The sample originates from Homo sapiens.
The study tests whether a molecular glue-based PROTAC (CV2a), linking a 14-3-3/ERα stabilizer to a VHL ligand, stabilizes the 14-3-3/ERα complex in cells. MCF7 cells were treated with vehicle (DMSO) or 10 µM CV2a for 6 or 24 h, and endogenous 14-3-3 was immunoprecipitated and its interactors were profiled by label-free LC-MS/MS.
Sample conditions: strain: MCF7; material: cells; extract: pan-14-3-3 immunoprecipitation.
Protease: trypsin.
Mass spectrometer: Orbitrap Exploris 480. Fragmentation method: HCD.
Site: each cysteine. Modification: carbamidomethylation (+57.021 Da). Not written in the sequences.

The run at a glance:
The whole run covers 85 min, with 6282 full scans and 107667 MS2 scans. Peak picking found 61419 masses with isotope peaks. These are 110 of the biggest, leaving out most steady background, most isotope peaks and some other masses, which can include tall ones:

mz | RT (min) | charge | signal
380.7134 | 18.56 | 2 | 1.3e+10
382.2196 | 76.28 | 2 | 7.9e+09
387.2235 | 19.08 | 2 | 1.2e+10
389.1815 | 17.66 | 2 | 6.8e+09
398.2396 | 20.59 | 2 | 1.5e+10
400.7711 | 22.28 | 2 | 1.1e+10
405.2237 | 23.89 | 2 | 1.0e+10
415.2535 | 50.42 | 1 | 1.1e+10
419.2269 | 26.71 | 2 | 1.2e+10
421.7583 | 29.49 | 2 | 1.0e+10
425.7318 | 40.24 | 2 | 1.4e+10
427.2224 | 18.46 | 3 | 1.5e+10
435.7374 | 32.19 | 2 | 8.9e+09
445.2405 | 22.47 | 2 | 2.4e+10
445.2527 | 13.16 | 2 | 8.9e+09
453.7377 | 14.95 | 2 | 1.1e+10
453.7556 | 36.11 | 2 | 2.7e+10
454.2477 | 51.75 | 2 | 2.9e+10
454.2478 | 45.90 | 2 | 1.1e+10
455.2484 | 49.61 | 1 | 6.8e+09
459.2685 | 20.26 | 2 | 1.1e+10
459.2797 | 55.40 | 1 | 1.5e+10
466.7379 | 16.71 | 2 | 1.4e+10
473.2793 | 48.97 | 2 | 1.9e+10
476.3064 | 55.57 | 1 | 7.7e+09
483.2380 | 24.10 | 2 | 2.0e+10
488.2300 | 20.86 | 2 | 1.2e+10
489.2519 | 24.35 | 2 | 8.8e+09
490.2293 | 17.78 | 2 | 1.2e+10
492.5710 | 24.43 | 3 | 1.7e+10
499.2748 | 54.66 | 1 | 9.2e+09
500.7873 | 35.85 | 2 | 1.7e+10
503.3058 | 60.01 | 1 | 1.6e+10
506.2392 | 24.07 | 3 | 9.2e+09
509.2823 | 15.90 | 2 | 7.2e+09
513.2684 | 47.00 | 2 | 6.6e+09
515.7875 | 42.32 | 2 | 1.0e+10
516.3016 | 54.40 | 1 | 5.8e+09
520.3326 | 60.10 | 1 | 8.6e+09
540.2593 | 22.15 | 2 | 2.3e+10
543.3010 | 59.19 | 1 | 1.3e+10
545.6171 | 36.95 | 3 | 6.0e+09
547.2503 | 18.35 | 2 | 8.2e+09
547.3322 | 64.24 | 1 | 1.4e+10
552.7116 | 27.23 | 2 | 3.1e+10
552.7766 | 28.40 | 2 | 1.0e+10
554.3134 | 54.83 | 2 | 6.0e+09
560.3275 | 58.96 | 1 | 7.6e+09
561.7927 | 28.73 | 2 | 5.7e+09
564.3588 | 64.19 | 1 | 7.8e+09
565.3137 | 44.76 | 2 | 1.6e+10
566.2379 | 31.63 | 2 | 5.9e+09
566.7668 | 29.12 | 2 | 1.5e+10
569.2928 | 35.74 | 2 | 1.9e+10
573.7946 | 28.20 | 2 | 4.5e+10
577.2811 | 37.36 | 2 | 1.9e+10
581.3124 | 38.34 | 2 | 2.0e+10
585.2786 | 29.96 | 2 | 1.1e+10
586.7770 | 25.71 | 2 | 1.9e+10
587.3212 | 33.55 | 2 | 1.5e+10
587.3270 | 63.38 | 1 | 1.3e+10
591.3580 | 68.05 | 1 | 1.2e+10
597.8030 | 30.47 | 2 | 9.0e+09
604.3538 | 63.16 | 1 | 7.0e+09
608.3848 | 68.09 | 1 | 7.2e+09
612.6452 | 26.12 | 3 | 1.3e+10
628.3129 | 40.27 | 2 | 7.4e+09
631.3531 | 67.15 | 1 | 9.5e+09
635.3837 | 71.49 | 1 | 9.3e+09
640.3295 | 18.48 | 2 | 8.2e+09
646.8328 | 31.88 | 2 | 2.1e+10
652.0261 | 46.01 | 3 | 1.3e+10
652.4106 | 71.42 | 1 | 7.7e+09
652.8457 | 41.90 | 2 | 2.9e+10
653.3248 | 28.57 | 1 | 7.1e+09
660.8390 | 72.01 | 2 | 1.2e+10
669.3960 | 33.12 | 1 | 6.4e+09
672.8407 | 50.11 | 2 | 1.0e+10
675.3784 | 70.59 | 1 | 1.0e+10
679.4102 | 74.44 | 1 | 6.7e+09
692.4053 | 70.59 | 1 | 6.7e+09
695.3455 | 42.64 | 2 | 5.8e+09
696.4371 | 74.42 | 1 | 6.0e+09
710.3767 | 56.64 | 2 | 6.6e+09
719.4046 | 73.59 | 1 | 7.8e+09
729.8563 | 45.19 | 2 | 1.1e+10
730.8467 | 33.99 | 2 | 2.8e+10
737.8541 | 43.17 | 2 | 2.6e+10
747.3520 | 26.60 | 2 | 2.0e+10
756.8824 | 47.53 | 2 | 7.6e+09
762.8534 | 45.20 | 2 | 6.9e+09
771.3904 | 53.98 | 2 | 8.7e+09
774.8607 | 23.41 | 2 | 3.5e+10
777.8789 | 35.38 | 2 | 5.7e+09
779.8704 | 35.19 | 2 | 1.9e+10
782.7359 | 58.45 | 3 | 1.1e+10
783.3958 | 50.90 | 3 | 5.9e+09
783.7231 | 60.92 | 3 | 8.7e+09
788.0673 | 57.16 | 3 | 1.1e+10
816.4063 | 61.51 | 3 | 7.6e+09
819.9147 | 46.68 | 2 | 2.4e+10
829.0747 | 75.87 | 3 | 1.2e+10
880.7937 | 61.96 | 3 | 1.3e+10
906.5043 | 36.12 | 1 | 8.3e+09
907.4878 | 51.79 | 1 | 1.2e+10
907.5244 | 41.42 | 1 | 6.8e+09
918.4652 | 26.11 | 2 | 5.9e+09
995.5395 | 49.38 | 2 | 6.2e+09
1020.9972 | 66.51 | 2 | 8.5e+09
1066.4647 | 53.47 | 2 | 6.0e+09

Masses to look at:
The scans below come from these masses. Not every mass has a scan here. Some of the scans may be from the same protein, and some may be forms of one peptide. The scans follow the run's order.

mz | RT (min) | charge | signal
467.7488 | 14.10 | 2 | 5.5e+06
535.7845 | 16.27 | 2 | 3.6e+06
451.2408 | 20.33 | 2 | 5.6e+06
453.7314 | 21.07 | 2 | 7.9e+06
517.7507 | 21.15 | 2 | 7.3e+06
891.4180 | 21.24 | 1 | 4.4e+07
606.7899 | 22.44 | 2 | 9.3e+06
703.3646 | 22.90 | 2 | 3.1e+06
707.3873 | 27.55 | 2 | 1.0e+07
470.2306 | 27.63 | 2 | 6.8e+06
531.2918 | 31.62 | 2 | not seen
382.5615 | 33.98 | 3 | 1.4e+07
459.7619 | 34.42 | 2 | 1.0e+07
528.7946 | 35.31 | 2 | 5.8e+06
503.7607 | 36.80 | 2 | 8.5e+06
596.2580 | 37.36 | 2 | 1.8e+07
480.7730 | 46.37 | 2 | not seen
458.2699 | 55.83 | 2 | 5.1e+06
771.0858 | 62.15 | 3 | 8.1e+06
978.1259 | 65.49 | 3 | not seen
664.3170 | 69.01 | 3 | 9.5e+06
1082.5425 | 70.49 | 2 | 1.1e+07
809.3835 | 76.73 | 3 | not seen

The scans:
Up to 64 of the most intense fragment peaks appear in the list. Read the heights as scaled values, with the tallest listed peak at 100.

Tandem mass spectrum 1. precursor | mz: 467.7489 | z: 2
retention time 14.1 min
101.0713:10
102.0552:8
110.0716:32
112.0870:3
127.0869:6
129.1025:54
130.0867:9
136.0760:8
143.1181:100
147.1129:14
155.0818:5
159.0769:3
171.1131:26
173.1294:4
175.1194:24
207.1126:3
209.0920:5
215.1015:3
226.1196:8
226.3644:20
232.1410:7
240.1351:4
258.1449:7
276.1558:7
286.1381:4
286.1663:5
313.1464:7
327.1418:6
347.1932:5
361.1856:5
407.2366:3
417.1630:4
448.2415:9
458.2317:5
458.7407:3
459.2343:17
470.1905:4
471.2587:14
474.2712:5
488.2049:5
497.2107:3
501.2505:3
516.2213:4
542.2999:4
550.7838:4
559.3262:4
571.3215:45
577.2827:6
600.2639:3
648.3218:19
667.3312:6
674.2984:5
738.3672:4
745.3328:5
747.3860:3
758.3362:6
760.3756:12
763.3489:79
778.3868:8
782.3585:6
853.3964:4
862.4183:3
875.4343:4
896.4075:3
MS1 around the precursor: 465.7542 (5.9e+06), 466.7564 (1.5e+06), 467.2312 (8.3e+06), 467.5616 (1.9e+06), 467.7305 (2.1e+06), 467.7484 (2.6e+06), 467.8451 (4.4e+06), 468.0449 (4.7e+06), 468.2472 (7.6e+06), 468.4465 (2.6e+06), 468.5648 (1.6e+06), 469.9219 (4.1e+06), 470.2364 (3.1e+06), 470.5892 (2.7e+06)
Fragment assignments: 175.1194 y1+ +R | 778.3868 y6+ | 760.3756 b6+ | 286.1663 b2-H2O+ | 458.7407 parent-H2O++ | 459.2343 parent-NH3++ | 112.0870 imm(R-NH3)
Suggested sequence: RFNINDR
Assignment confidence: about even
Not ruled out: SVVSDEGLK as its M+1 isotope (less likely)
Different peptides fit this precursor.
Protein: Transcription factor E3 (TFE3, P19532) (or a close relative), if the peptide is right
Further peaks fit a co-eluting peptide: AVDAETAEK [z=2] - 147.1129 y1+ | 171.1131 b2+ | 276.1558 y2+ | 286.1381 b3+ | 347.1932 y3+ | 448.2415 y4+ | 577.2827 y5+ | 648.3218 y6+ | 763.3489 y7+ | 862.4183 y8+

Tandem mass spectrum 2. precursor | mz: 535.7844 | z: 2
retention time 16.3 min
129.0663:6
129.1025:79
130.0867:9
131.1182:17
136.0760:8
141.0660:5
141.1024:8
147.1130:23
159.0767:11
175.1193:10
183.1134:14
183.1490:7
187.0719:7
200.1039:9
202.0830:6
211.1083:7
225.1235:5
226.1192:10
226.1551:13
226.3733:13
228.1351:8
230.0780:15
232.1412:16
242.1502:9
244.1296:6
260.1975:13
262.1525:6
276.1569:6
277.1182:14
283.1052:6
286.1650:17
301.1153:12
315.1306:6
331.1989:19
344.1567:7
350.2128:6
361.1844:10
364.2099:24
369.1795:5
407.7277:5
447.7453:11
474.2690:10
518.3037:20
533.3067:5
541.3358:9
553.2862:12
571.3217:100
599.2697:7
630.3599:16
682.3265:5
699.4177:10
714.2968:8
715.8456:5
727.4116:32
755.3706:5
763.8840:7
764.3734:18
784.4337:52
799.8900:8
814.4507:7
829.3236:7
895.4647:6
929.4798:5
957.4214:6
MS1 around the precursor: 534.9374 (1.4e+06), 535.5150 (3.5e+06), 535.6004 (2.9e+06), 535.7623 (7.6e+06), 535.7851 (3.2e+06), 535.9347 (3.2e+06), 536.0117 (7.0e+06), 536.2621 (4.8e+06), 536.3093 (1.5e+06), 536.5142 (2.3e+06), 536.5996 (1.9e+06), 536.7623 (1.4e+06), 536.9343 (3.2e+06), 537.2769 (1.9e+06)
Fragment assignments: 175.1193 y1+ +R | 262.1525 y2+ +S | 533.3067 y5+ +SAI | 630.3599 y6+ +P | 727.4116 y7+ +P | 364.2099 y7++ | 784.4337 y8+ +G | 159.0767 b2+ +AS | 344.1567 b4+ +QG | 895.4647 y9-NH3+ | 447.7453 y9-H2O++ | 141.0660 b2-H2O+
Suggested sequence: ASQGPPSAISR
Assignment confidence: almost certain
Protein: Protein GREB1 (GREB1, Q4ZG55)

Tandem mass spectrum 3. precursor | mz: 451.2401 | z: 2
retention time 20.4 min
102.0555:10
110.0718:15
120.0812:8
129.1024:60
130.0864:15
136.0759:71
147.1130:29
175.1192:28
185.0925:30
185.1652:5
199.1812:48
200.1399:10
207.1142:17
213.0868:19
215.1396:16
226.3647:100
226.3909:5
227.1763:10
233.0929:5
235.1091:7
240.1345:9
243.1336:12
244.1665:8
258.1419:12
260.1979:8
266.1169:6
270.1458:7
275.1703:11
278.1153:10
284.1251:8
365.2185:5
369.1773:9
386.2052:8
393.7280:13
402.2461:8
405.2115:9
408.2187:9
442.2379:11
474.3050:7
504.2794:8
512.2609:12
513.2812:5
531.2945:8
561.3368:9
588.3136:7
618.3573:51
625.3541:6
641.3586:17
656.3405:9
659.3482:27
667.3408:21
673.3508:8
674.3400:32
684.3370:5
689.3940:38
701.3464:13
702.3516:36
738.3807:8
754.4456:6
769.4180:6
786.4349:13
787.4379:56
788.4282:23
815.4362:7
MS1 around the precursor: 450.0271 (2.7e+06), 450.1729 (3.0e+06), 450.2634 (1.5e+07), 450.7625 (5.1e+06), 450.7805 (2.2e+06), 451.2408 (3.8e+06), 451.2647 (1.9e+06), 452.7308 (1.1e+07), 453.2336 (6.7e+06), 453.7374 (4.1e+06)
Fragment assignments: 175.1192 y1+ +R | 474.3050 y4+ +SVI | 561.3368 y5+ +S | 618.3573 y6+ +G | 689.3940 y7+ +A | 393.7280 y8++ +P | 213.0868 b2+ +DP | 284.1251 b3+ +A | 769.4180 y8-NH3+ | 266.1169 b3-H2O+ | 185.0925 a2+ | 442.2379 parent-H2O++
Suggested sequence: DPAGSSVIR
Assignment confidence: almost certain
Protein: Rho GTPase-activating protein SYDE2 (SYDE2, Q5VT97)

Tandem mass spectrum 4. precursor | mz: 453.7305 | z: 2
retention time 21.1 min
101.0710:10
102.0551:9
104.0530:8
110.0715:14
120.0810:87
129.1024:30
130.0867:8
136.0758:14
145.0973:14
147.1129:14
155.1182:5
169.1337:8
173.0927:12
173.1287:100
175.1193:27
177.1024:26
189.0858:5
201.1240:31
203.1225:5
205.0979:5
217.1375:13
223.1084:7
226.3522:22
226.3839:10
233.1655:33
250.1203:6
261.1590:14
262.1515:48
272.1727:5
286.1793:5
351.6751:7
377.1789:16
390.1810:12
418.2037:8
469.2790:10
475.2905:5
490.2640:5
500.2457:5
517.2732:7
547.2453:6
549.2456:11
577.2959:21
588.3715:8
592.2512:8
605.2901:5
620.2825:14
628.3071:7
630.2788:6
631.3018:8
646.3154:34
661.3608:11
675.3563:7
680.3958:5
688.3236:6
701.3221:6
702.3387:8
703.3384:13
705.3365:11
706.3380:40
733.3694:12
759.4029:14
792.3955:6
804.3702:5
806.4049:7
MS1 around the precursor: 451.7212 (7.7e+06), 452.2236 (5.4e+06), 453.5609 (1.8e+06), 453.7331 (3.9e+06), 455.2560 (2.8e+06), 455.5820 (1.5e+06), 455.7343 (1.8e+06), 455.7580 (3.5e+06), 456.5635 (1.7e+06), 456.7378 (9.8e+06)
Fragment assignments: 175.1193 y1+ +R | 490.2640 y4+ +TVD | 577.2959 y5+ +S | 706.3380 y6+ +E | 201.1240 b2+ +TV | 688.3236 y6-H2O+ | 173.1287 a2+ | 102.0551 imm(E)
Suggested sequence: TVESTVDR
Assignment confidence: almost certain
Protein: Rho GTPase-activating protein SYDE2 (SYDE2, Q5VT97)

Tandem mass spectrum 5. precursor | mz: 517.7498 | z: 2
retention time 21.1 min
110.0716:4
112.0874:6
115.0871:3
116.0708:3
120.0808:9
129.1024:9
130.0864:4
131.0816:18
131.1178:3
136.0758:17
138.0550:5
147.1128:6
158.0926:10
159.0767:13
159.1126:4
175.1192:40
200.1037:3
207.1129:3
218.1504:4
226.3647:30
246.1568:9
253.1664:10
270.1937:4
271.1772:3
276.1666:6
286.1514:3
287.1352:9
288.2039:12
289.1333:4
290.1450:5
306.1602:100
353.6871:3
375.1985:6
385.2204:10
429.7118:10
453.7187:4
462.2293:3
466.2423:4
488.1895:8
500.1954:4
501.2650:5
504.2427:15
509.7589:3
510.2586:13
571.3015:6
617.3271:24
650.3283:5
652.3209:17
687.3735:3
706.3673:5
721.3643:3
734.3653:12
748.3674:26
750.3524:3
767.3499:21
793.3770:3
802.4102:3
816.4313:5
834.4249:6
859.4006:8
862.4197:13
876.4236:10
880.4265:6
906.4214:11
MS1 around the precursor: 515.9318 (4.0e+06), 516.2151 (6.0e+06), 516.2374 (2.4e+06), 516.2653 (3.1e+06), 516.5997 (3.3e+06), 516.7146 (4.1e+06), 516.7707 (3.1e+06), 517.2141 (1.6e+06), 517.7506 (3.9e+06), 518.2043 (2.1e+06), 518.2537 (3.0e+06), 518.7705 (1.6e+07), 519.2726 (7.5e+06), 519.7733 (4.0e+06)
Fragment assignments: 175.1192 y1+ +R | 246.1568 y2+ +A | 375.1985 y3+ +E | 504.2427 y4+ +E | 617.3271 y5+ +L | 748.3674 y6+ +M | 876.4236 y7+ +Q | 159.0767 b2+ +SA | 287.1352 b3+ +Q | 158.0926 y1-NH3+ | 859.4006 y7-NH3+ | 429.7118 y7-H2O++ | 131.0816 a2+ | 112.0874 imm(R-NH3)
Suggested sequence: SAQMLEEAR
Assignment confidence: almost certain
Protein: ELKS/Rab6-interacting/CAST family member 1 (ERC1, Q8IUD2)

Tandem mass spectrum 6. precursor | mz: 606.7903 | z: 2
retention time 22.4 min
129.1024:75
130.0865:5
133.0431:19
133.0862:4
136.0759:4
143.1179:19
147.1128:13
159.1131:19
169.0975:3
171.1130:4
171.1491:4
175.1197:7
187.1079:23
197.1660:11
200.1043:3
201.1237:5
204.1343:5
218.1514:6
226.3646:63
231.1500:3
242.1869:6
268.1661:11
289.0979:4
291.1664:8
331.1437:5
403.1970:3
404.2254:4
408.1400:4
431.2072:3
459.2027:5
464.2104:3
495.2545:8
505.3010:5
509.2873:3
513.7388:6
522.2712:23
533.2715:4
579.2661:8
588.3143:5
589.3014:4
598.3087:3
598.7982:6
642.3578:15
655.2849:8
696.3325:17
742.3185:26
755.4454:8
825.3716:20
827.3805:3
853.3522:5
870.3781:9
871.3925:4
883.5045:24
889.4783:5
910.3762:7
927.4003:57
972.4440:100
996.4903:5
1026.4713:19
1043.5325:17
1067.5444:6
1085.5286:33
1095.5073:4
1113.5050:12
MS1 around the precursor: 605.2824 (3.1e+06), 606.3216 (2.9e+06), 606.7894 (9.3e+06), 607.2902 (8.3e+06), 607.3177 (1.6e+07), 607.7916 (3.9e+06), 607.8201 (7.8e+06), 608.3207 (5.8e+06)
Fragment assignments: 147.1128 y1+ +K | 204.1343 y2+ +G | 291.1664 y3+ +S | 495.2545 y5+ +GF | 655.2849 y6+ +C | 742.3185 y7+ +S | 870.3781 y8+ +Q | 927.4003 y9+ +G | 1026.4713 y10+ +V | 513.7388 y10++ | 1113.5050 y11+ +S | 187.1079 b2+ +VS | 129.1024 y1-H2O+ | 130.0865 y1-NH3+ | 853.3522 y8-NH3+ | 910.3762 y9-NH3+ | 169.0975 b2-H2O+ | 268.1661 b3-H2O+ | 159.1131 a2+ | 133.0431 imm(C(cam))
Suggested sequence: VSVGQSCGFSGK
Assignment confidence: almost certain
Protein: Protein cordon-bleu (COBL, O75128)
Further peaks fit a co-eluting peptide: GLCGAIHSSIAK [z=2] - 171.1130 b2+ | 218.1514 y2+ | 331.1437 b3+ | 459.2027 b5+ | 505.3010 y5+ | 642.3578 y6+ | 755.4454 y7+ | 883.5045 y9+ | 996.4903 b10+ | 1043.5325 y10+

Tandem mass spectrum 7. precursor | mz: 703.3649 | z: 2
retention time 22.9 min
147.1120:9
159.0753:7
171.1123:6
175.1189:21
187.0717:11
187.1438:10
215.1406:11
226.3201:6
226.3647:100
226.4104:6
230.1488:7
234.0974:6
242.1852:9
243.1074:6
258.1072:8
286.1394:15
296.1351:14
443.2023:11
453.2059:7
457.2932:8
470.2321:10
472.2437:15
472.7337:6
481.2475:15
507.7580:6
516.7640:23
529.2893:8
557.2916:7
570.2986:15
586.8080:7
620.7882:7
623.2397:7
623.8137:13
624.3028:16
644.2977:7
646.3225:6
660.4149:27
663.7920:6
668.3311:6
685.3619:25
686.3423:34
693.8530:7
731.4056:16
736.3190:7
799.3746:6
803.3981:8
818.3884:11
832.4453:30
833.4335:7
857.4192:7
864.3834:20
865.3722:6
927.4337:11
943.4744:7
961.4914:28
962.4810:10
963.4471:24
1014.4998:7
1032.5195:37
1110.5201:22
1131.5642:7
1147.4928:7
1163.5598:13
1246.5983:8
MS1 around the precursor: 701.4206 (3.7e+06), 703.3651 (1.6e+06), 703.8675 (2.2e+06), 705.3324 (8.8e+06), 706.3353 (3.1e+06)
Fragment assignments: nothing assigned
Suggested sequence: no confident match

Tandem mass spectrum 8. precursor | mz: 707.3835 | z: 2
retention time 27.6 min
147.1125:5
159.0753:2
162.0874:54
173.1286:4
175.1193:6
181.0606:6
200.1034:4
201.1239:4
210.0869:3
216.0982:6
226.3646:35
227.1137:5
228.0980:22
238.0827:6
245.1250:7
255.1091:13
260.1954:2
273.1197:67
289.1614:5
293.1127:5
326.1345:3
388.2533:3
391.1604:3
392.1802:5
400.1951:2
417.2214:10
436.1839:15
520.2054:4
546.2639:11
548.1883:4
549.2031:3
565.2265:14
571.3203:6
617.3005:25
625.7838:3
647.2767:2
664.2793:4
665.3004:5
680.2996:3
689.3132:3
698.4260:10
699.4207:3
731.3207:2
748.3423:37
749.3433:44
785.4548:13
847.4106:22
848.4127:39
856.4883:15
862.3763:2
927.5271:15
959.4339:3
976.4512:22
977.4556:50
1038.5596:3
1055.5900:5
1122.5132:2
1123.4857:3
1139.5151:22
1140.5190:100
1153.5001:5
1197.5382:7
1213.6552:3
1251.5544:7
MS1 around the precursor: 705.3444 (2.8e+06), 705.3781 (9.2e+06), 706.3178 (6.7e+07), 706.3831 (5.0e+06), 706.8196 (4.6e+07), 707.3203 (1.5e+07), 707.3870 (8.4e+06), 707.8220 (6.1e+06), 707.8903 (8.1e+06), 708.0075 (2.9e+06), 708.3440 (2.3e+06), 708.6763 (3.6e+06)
Fragment assignments: 147.1125 y1+ +K | 260.1954 y2+ +L | 388.2533 y4+ +GA | 698.4260 y7+ +PNV | 785.4548 y8+ +S | 856.4883 y9+ +A | 927.5271 y10+ +A | 1055.5900 y11+ +Q | 1213.6552 y13+ +GT | 201.1239 b2+ +VT | 1038.5596 y11-NH3+ | 173.1286 a2+
Suggested sequence: VTGTQAASPNVGALK
Assignment confidence: highly likely
Protein: Rho GTPase-activating protein SYDE2 (SYDE2, Q5VT97)

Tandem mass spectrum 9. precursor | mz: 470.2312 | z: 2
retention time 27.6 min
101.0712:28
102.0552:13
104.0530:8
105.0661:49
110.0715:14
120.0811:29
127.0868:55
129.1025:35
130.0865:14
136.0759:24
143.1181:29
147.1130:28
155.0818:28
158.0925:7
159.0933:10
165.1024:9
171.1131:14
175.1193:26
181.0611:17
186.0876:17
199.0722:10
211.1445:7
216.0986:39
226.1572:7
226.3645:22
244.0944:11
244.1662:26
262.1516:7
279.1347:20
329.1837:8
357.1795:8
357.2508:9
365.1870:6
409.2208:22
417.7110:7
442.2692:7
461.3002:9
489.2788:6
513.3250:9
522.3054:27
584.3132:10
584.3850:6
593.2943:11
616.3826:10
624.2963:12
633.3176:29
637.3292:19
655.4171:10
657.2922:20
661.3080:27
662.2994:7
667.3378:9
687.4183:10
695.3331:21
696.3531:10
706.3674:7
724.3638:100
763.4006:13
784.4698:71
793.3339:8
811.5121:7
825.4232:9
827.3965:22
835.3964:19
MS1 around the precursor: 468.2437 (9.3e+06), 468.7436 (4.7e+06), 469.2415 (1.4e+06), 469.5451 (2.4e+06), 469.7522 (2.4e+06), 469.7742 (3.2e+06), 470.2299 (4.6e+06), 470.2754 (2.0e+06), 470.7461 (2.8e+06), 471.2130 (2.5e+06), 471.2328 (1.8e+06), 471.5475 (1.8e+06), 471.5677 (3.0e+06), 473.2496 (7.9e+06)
Fragment assignments: 175.1193 y1+ +R | 262.1516 y2+ +S | 409.2208 y3+ +F | 522.3054 y4+ +I | 637.3292 y5+ +D | 724.3638 y6+ +S | 216.0986 b2+ +SQ | 158.0925 y1-NH3+ | 835.3964 y7-NH3+ | 417.7110 y7-H2O++ | 199.0722 b2-NH3+ | 101.0712 imm(Q) | 120.0811 imm(F)
Suggested sequence: SQSDIFSR
Assignment confidence: almost certain
Protein: Dual specificity testis-specific protein kinase 2 (TESK2, Q96S53)

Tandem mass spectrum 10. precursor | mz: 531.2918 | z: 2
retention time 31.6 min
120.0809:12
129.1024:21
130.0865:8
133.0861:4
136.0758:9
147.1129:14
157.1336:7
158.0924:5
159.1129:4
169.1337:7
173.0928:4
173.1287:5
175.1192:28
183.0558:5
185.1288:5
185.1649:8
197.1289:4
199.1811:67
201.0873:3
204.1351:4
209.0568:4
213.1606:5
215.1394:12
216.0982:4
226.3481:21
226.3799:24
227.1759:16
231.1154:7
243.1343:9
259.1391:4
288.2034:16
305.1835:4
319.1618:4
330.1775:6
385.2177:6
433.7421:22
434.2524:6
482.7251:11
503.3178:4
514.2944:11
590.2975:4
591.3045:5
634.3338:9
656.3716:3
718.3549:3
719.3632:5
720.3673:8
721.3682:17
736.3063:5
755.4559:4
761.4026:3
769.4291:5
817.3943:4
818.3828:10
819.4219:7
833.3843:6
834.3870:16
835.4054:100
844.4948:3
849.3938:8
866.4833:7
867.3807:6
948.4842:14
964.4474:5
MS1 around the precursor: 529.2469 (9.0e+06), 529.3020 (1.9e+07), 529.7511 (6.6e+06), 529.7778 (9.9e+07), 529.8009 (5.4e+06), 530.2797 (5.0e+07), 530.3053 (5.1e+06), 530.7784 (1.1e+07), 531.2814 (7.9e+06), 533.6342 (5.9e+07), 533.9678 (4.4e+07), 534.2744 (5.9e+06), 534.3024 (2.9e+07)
Fragment assignments: 175.1192 y1+ +R | 634.3338 y5+ | 721.3682 y6+ +S | 835.4054 y7+ +N | 948.4842 y8+ +I | 227.1759 b2+ +LI | 158.0924 y1-NH3+ | 817.3943 y7-H2O+ | 818.3828 y7-NH3+ | 199.1811 a2+
Suggested sequence: LINSSCLVR
Assignment confidence: almost certain
Protein: Protein GREB1 (GREB1, Q4ZG55)

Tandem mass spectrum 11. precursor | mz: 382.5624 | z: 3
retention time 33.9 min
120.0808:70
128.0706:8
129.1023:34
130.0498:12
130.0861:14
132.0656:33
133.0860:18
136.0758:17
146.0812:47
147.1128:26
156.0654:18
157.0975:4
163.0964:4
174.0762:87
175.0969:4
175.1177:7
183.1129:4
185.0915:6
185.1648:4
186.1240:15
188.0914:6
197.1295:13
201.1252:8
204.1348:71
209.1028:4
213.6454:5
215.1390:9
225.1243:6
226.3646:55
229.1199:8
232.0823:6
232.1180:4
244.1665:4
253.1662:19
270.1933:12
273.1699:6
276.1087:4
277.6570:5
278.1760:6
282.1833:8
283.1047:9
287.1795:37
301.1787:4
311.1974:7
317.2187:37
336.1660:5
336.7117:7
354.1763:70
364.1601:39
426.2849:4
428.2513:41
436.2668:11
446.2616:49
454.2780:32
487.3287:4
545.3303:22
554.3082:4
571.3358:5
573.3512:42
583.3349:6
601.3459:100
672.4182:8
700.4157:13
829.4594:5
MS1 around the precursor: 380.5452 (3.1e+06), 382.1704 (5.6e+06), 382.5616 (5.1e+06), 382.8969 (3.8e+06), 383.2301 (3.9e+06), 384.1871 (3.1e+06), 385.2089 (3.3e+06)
Fragment assignments: 147.1128 y1+ +K | 204.1348 y2+ +G | 317.2187 y3+ +I | 446.2616 y4+ +E | 545.3303 y5+ +V | 273.1699 y5++ | 270.1933 b2+ +LR | 454.2780 b4+ +PS | 601.3459 b5+ +F | 301.1787 b5++ | 700.4157 b6+ +V | 829.4594 b7+ +E | 129.1023 y1-H2O+ | 130.0861 y1-NH3+ | 186.1240 y2-H2O+ | 428.2513 y4-H2O+ | 253.1662 b2-NH3+ | 436.2668 b4-H2O+ | 583.3349 b5-H2O+ | 426.2849 a4+ | 573.3512 a5+ | 672.4182 a6+ | 157.0975 PS-CO internal | 185.0915 PS internal | 201.1252 VE-CO internal | 229.1199 VE internal | 120.0808 imm(F)
Suggested sequence: LRPSFVEIGK
Assignment confidence: almost certain
Protein: Dual specificity testis-specific protein kinase 2 (TESK2, Q96S53)

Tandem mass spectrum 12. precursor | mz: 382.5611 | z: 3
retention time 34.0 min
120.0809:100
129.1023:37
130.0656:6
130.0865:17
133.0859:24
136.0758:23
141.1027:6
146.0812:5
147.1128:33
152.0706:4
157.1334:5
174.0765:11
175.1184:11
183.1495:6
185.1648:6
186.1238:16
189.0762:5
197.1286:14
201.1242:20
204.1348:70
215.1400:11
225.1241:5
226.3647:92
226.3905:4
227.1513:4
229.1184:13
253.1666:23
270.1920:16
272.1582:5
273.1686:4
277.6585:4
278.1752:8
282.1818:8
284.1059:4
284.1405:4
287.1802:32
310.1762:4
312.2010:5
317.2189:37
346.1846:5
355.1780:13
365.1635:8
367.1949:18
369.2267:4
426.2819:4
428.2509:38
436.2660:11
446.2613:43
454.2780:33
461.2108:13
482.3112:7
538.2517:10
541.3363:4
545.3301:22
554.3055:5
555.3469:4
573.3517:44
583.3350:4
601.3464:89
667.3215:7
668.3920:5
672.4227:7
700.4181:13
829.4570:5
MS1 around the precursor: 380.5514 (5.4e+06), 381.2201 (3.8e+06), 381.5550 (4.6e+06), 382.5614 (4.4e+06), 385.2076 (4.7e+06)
The same precursor as scan 11 and at about the same time. Recurring here: scan 11's b6+, b7+, y1+, y2+, y3+, y4+, y5+ and y5++.
Fragment assignments: 147.1128 y1+ +K | 204.1348 y2+ +G | 317.2189 y3+ +I | 446.2613 y4+ +E | 545.3301 y5+ +V | 273.1686 y5++ | 270.1920 b2+ +LR | 454.2780 b4+ +PS | 601.3464 b5+ +F | 700.4181 b6+ +V | 829.4570 b7+ +E | 129.1023 y1-H2O+ | 130.0865 y1-NH3+ | 186.1238 y2-H2O+ | 428.2509 y4-H2O+ | 253.1666 b2-NH3+ | 175.1184 b3-H2O++ | 436.2660 b4-H2O+ | 583.3350 b5-H2O+ | 426.2819 a4+ | 573.3517 a5+ | 672.4227 a6+ | 201.1242 VE-CO internal | 229.1184 VE internal | 120.0809 imm(F)
Suggested sequence: LRPSFVEIGK
Assignment confidence: almost certain
Protein: Dual specificity testis-specific protein kinase 2 (TESK2, Q96S53)

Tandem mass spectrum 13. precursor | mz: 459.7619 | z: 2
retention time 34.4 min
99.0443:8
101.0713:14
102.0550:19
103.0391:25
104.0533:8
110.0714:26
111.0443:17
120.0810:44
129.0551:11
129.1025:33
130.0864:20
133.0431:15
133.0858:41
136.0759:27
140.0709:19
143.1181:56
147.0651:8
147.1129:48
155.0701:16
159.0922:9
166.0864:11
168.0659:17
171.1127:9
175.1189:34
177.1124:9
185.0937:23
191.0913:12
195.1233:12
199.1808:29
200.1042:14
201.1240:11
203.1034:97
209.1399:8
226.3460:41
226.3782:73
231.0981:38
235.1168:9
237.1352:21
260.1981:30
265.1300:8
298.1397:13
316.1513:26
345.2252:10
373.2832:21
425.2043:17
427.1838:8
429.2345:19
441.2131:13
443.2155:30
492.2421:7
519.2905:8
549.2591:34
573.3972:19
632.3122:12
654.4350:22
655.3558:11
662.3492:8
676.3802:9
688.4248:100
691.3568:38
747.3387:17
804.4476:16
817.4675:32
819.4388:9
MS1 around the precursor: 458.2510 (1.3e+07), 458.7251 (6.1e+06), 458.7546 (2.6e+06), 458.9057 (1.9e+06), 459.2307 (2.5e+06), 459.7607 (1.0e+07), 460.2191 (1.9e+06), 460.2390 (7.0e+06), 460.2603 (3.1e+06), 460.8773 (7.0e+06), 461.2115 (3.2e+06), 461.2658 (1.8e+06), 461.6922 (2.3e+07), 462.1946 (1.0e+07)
Fragment assignments: 147.1129 y1+ +K | 260.1981 y2+ +L | 373.2832 y3+ +L | 573.3972 y5+ +SI | 688.4248 y6+ +D | 817.4675 y7+ +E | 231.0981 b2+ +TE | 129.1025 y1-H2O+ | 130.0864 y1-NH3+ | 203.1034 a2+ | 298.1397 DSI-H2O internal | 316.1513 DSI internal | 429.2345 DSIL internal | 102.0550 imm(E)
Suggested sequence: TEDSILLK
Assignment confidence: almost certain
Protein: a variant or close relative of Protein Hook homolog 2 (HOOK2, Q96ED9)

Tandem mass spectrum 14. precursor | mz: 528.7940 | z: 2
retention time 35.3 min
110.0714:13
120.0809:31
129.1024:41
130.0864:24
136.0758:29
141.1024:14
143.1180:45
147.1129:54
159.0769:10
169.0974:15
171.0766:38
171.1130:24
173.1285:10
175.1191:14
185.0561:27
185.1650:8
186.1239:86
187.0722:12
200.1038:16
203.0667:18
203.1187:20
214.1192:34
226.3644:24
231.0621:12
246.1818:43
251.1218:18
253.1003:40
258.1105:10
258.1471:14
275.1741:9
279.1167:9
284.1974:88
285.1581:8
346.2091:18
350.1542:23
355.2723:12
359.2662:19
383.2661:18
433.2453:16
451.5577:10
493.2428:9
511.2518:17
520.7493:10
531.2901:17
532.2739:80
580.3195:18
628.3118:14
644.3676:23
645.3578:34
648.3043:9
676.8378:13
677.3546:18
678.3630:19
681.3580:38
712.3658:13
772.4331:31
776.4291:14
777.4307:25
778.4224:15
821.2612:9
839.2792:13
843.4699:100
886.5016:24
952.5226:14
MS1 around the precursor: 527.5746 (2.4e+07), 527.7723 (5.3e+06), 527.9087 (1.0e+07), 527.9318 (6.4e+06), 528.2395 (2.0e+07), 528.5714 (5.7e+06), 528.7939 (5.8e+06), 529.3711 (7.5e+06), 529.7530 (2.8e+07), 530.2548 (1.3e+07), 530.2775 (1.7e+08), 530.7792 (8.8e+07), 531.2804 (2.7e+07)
Fragment assignments: 175.1191 y1+ +R | 531.2901 y4+ +INE | 644.3676 y5+ +L | 772.4331 y6+ +Q | 843.4699 y7+ +A | 214.1192 b2+ +NV | 285.1581 b3+ +A | 186.1239 a2+
Suggested sequence: NVAQLINER
Assignment confidence: almost certain
Protein: Rho guanine nucleotide exchange factor 4 (ARHGEF4, Q9NR80)

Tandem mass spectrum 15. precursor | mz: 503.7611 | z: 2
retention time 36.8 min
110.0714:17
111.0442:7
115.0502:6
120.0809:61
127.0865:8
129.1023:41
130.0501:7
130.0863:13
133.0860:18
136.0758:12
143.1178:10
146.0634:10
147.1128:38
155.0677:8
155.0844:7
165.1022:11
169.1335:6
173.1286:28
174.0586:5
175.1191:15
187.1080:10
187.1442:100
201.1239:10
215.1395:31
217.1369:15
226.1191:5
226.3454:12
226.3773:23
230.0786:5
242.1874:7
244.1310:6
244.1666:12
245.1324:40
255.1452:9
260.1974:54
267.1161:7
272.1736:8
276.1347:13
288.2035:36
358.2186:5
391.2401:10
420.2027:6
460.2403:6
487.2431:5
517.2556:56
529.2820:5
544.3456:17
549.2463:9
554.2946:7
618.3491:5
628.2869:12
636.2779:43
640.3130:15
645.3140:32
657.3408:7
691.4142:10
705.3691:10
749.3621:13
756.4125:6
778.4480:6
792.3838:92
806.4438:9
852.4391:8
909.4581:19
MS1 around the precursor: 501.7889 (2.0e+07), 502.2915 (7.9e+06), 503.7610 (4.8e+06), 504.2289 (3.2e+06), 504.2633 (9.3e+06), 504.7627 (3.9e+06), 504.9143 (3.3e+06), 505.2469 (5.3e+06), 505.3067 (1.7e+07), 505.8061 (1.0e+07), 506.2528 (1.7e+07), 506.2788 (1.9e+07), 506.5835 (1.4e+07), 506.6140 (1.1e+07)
Fragment assignments: 147.1128 y1+ +K | 420.2027 y4+ +ASD | 549.2463 y5+ +E | 636.2779 y6+ +S | 792.3838 y7+ +R | 215.1395 b2+ +TL | 129.1023 y1-H2O+ | 130.0863 y1-NH3+ | 244.1310 y2-H2O+ | 187.1442 a2+
Suggested sequence: TLRSEASDK
Assignment confidence: more likely than not
Protein: Isoform 6 of Titin (TTN, Q8WZ42-6), if the peptide is right

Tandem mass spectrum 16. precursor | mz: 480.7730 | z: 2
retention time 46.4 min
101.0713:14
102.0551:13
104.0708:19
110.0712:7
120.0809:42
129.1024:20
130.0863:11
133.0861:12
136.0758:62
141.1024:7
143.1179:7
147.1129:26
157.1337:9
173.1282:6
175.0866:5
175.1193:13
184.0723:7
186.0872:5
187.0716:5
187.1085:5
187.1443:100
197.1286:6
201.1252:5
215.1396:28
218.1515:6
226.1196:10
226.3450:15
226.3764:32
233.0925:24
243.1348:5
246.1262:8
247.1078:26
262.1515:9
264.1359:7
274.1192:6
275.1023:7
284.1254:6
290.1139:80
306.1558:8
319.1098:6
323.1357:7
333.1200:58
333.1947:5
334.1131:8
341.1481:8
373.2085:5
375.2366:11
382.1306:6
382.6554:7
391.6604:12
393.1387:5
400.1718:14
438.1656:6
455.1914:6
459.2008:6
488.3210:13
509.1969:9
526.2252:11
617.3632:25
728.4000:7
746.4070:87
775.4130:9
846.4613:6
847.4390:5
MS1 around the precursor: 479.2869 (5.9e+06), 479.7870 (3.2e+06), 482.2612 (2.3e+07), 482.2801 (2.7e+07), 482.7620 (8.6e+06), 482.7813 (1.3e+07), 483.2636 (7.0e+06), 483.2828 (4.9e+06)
Fragment assignments: 175.1193 y1+ +R | 262.1515 y2+ +S | 375.2366 y3+ +L | 488.3210 y4+ +I | 617.3632 y5+ +E | 746.4070 y6+ +E | 215.1396 b2+ +TL | 728.4000 y6-H2O+ | 197.1286 b2-H2O+ | 187.1443 a2+ | 102.0551 imm(E)
Suggested sequence: TLEEILSR
Assignment confidence: almost certain
Protein: Dual specificity testis-specific protein kinase 2 (TESK2, Q96S53)

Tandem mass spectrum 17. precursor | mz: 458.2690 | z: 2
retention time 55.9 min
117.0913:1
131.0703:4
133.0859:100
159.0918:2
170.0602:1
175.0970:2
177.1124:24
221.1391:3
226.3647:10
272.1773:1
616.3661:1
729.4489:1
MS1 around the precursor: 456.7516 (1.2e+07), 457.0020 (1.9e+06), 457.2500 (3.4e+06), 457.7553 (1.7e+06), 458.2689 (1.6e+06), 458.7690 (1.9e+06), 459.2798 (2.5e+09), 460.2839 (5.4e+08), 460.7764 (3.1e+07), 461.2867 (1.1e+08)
Fragment assignments: 616.3661 y5+ | 729.4489 y6+ +L | 272.1773 a2+ | 159.0918 imm(W)
Suggested sequence: WLEILNK
Assignment confidence: highly likely
Protein: Rho guanine nucleotide exchange factor 28 (ARHGEF28, Q8N1W1)

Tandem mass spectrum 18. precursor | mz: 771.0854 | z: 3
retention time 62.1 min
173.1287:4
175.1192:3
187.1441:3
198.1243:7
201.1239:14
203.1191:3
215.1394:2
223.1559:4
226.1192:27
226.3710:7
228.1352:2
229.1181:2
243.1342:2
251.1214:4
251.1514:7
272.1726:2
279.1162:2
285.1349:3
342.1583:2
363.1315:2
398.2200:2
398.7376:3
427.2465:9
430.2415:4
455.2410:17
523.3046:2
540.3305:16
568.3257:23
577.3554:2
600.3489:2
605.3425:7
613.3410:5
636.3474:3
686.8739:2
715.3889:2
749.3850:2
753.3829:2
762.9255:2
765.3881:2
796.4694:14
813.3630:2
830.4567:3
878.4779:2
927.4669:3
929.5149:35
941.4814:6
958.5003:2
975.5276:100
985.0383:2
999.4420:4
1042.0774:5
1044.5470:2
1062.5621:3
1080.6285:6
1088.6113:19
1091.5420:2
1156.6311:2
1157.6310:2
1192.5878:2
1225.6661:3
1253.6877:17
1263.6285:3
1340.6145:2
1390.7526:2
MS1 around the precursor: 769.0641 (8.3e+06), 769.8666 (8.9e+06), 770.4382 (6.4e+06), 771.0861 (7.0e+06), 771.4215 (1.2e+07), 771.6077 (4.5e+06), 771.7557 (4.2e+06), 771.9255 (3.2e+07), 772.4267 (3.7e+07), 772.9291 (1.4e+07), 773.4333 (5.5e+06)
Fragment assignments: 175.1192 y1+ +R | 430.2415 y4+ +PTG | 600.3489 y6+ +GL | 796.4694 y8+ +PV | 398.7376 y8++ | 1156.6311 y12+ | 1253.6877 y13+ +P | 1390.7526 y14+ +H | 929.5149 y19++ | 1042.0774 y21++ +PQ | 229.1181 b2+ +DI | 686.8739 y14-H2O++ | 985.0383 y20-NH3++ | 749.3850 b15-H2O++ | 201.1239 a2+ | 605.3425 PGLSLH internal | 1157.6310 y12+ isotope
Suggested sequence: DIPQPGLSLHPSSSVPVGLPTGR
Assignment confidence: highly likely
Protein: Rho guanine nucleotide exchange factor 28 (ARHGEF28, Q8N1W1)
Further peaks fit a co-eluting peptide: LGFHLPLEVAYQR [z=2] - 455.2410 b4+ | 568.3257 b5+ | 636.3474 y5+ | 765.3881 y6+ | 878.4779 y7+ | 975.5276 y8+ | 1088.6113 y9+ | 1225.6661 y10+

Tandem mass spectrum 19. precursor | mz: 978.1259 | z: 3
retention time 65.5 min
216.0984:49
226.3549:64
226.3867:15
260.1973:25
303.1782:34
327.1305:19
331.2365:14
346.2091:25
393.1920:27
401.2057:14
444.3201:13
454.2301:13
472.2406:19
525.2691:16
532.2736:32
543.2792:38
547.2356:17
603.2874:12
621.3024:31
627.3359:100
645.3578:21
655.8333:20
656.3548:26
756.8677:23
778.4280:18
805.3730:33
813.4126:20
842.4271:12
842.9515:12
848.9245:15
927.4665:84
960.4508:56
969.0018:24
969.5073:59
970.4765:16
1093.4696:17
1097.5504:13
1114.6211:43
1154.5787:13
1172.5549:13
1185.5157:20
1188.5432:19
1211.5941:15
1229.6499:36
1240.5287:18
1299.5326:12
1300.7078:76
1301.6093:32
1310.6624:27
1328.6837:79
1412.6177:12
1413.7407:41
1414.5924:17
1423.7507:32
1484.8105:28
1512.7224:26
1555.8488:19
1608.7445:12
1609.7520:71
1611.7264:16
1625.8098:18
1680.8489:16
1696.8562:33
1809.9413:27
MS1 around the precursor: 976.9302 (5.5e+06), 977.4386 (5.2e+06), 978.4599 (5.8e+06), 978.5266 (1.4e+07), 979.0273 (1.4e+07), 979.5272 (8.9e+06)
Fragment assignments: 1310.6624 y11+ | 655.8333 y11++ | 1423.7507 y12+ +I | 1301.6093 y22++ | 216.0984 b2+ +NT
Suggested sequence: NTLPDM(ox)NTSEMEKIITQVFEMDISK as its M+2 isotope
Assignment confidence: less likely
Not ruled out: NTLPDMNTSEM(ox)EKIITQVFEMDISK as its M+2 isotope (less likely); NTLPDM(ox)N(deam)TSEMEKIITQVFEMDISK as its M+1 isotope (less likely)
Protein: TBC1 domain family member 4 (TBC1D4, O60343), if the peptide is right

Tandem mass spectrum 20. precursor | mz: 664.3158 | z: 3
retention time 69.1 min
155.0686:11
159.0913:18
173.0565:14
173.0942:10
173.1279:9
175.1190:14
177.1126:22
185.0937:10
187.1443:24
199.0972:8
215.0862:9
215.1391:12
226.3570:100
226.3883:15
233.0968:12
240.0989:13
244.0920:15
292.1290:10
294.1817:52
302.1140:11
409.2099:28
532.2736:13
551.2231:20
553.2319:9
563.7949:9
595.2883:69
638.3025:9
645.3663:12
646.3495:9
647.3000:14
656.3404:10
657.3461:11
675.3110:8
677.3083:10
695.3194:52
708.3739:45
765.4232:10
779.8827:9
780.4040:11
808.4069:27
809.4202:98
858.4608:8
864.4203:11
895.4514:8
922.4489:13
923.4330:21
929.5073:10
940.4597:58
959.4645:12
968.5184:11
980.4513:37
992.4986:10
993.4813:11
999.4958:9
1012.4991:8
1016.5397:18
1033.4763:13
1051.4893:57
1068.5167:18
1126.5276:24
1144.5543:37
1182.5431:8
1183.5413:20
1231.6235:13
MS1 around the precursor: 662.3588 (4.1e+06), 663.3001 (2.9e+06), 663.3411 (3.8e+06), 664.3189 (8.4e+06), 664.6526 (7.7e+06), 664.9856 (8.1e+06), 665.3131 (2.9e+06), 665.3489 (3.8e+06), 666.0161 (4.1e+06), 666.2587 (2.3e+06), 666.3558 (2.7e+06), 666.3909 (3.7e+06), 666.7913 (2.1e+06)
Fragment assignments: 294.1817 y2+ +FK | 409.2099 y3+ +D | 595.2883 y4+ +W | 708.3739 y5+ +I | 809.4202 y6+ +T | 940.4597 y7+ +M | 1068.5167 y9+ +GA | 1183.5413 y10+ +D | 638.3025 b5+ | 695.3194 b6+ +G | 808.4069 b7+ +I | 923.4330 b8+ +D | 980.4513 b9+ +G | 1051.4893 b10+ +A | 1182.5431 b11+ +M | 922.4489 y7-H2O+ | 993.4813 y8-H2O+ | 677.3083 b6-H2O+ | 1033.4763 b10-H2O+ | 780.4040 a7+ | 173.0565 DG internal | 187.1443 TI-CO internal | 215.0862 MT-H2O internal | 215.1391 TI internal | 233.0968 MT internal | 244.0920 DGA internal | 302.1140 WD internal | 159.0913 imm(W)
Suggested sequence: KFCTTGIDGAMTIWDFK
Assignment confidence: almost certain
Protein: Actin-related protein 2/3 complex subunit 1A (ARPC1A, Q92747)

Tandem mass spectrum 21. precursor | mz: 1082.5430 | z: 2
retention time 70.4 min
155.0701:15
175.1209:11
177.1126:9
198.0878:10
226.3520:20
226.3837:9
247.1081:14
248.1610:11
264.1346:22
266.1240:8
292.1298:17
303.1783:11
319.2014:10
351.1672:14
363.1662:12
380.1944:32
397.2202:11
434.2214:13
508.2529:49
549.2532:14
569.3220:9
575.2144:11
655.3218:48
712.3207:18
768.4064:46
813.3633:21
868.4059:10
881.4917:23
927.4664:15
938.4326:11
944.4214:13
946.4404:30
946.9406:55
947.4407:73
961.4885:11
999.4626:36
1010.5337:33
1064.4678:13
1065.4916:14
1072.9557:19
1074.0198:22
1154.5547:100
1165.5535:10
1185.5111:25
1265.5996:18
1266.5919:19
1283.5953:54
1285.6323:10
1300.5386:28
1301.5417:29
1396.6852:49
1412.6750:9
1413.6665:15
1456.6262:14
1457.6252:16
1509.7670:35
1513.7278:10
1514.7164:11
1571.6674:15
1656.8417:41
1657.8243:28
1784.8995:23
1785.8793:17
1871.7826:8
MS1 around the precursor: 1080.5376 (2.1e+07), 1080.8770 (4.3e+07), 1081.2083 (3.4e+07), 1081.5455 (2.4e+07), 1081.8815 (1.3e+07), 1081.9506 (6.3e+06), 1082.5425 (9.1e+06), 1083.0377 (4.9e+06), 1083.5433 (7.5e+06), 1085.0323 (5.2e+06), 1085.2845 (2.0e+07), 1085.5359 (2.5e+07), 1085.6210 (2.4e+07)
Fragment assignments: 175.1209 y1+ +R | 944.4214 y7+ | 1154.5547 y9+ +PI | 1283.5953 y10+ +E | 1396.6852 y11+ +L | 1509.7670 y12+ +L | 1656.8417 y13+ +F | 1784.8995 y14+ +Q | 961.4885 y15++ +H | 380.1944 b3+ +(ac)-SLH | 508.2529 b4+ +Q | 655.3218 b5+ +F | 768.4064 b6+ +L | 881.4917 b7+ +L | 1010.5337 b8+ +E | 1265.5996 y10-H2O+ | 266.1240 HQ internal | 1266.5919 y10-H2O+ isotope
Suggested sequence: (ac)-SLHQFLLEPITCHAWNR
Assignment confidence: almost certain
Protein: Actin-related protein 2/3 complex subunit 1A (ARPC1A, Q92747)

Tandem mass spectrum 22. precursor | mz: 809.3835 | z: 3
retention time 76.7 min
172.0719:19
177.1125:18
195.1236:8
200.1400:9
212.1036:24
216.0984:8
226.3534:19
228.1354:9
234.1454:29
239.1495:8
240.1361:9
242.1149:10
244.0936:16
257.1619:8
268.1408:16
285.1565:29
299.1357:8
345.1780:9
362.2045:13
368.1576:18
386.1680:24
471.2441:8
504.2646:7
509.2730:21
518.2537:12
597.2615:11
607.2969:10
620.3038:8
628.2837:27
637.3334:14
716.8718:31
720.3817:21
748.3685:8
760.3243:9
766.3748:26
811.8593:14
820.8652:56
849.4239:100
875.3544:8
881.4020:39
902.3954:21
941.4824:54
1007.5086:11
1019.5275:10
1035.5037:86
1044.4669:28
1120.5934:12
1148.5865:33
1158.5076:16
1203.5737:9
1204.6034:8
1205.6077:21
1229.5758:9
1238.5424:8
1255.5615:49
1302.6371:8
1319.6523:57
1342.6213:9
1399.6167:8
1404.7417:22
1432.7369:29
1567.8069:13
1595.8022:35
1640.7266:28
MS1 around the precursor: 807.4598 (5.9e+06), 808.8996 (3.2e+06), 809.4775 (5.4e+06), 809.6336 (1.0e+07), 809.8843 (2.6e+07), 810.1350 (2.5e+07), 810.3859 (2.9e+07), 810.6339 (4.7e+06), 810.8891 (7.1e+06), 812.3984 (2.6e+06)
Fragment assignments: nothing assigned
Suggested sequence: unknown

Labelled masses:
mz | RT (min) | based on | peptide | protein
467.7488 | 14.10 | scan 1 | RFNINDR (only a guess) | TFE3 (or a close relative), if the peptide is right
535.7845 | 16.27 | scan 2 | ASQGPPSAISR | GREB1
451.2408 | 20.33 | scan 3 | DPAGSSVIR | SYDE2
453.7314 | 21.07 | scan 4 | TVESTVDR | SYDE2
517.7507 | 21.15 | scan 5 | SAQMLEEAR | ERC1
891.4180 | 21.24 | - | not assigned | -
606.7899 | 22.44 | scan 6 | VSVGQSCGFSGK | COBL
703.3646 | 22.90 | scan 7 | not assigned | -
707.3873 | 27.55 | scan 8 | VTGTQAASPNVGALK | SYDE2
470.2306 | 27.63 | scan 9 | SQSDIFSR | TESK2
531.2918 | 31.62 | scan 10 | LINSSCLVR | GREB1
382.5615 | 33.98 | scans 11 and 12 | LRPSFVEIGK | TESK2
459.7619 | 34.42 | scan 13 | TEDSILLK | a variant or close relative of HOOK2
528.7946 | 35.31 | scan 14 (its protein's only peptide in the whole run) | NVAQLINER | ARHGEF4 (rests on one peptide)
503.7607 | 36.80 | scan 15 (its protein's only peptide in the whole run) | TLRSEASDK (uncertain) | TTN, if the peptide is right (rests on one peptide)
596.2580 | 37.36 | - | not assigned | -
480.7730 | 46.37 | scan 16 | TLEEILSR | TESK2
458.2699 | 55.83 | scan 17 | WLEILNK | ARHGEF28
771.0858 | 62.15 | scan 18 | DIPQPGLSLHPSSSVPVGLPTGR | ARHGEF28
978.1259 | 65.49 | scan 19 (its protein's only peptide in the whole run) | NTLPDM(ox)NTSEMEKIITQVFEMDISK as its M+2 isotope (only a guess) | TBC1D4, if the peptide is right (rests on one peptide)
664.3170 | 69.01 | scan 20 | KFCTTGIDGAMTIWDFK | ARPC1A
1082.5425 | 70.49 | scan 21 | (ac)-SLHQFLLEPITCHAWNR | ARPC1A
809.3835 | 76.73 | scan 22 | not assigned | -

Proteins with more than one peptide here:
- Scans 2 and 10: 2 peptides of Protein GREB1 (GREB1, Q4ZG55). These scans cover residues 1050-1058 and 1181-1191 of its 1949 residues.
- Scans 3, 4 and 8: 3 peptides of Rho GTPase-activating protein SYDE2 (SYDE2, Q5VT97). These scans cover residues 160-168, 216-230 and 1156-1163 of its 1194 residues.
- Scans 9, 11, 12 and 16: 3 peptides of Dual specificity testis-specific protein kinase 2 (TESK2, Q96S53). These scans cover residues 298-315 and 367-374 of its 571 residues.
- Scans 17 and 18: 2 peptides of Rho guanine nucleotide exchange factor 28 (ARHGEF28, Q8N1W1). These scans cover residues 723-745 and 1054-1060 of its 1705 residues.
- Scans 20 and 21: 2 peptides of Actin-related protein 2/3 complex subunit 1A (ARPC1A, Q92747). These scans cover residues 2-18 and 342-358 of its 370 residues.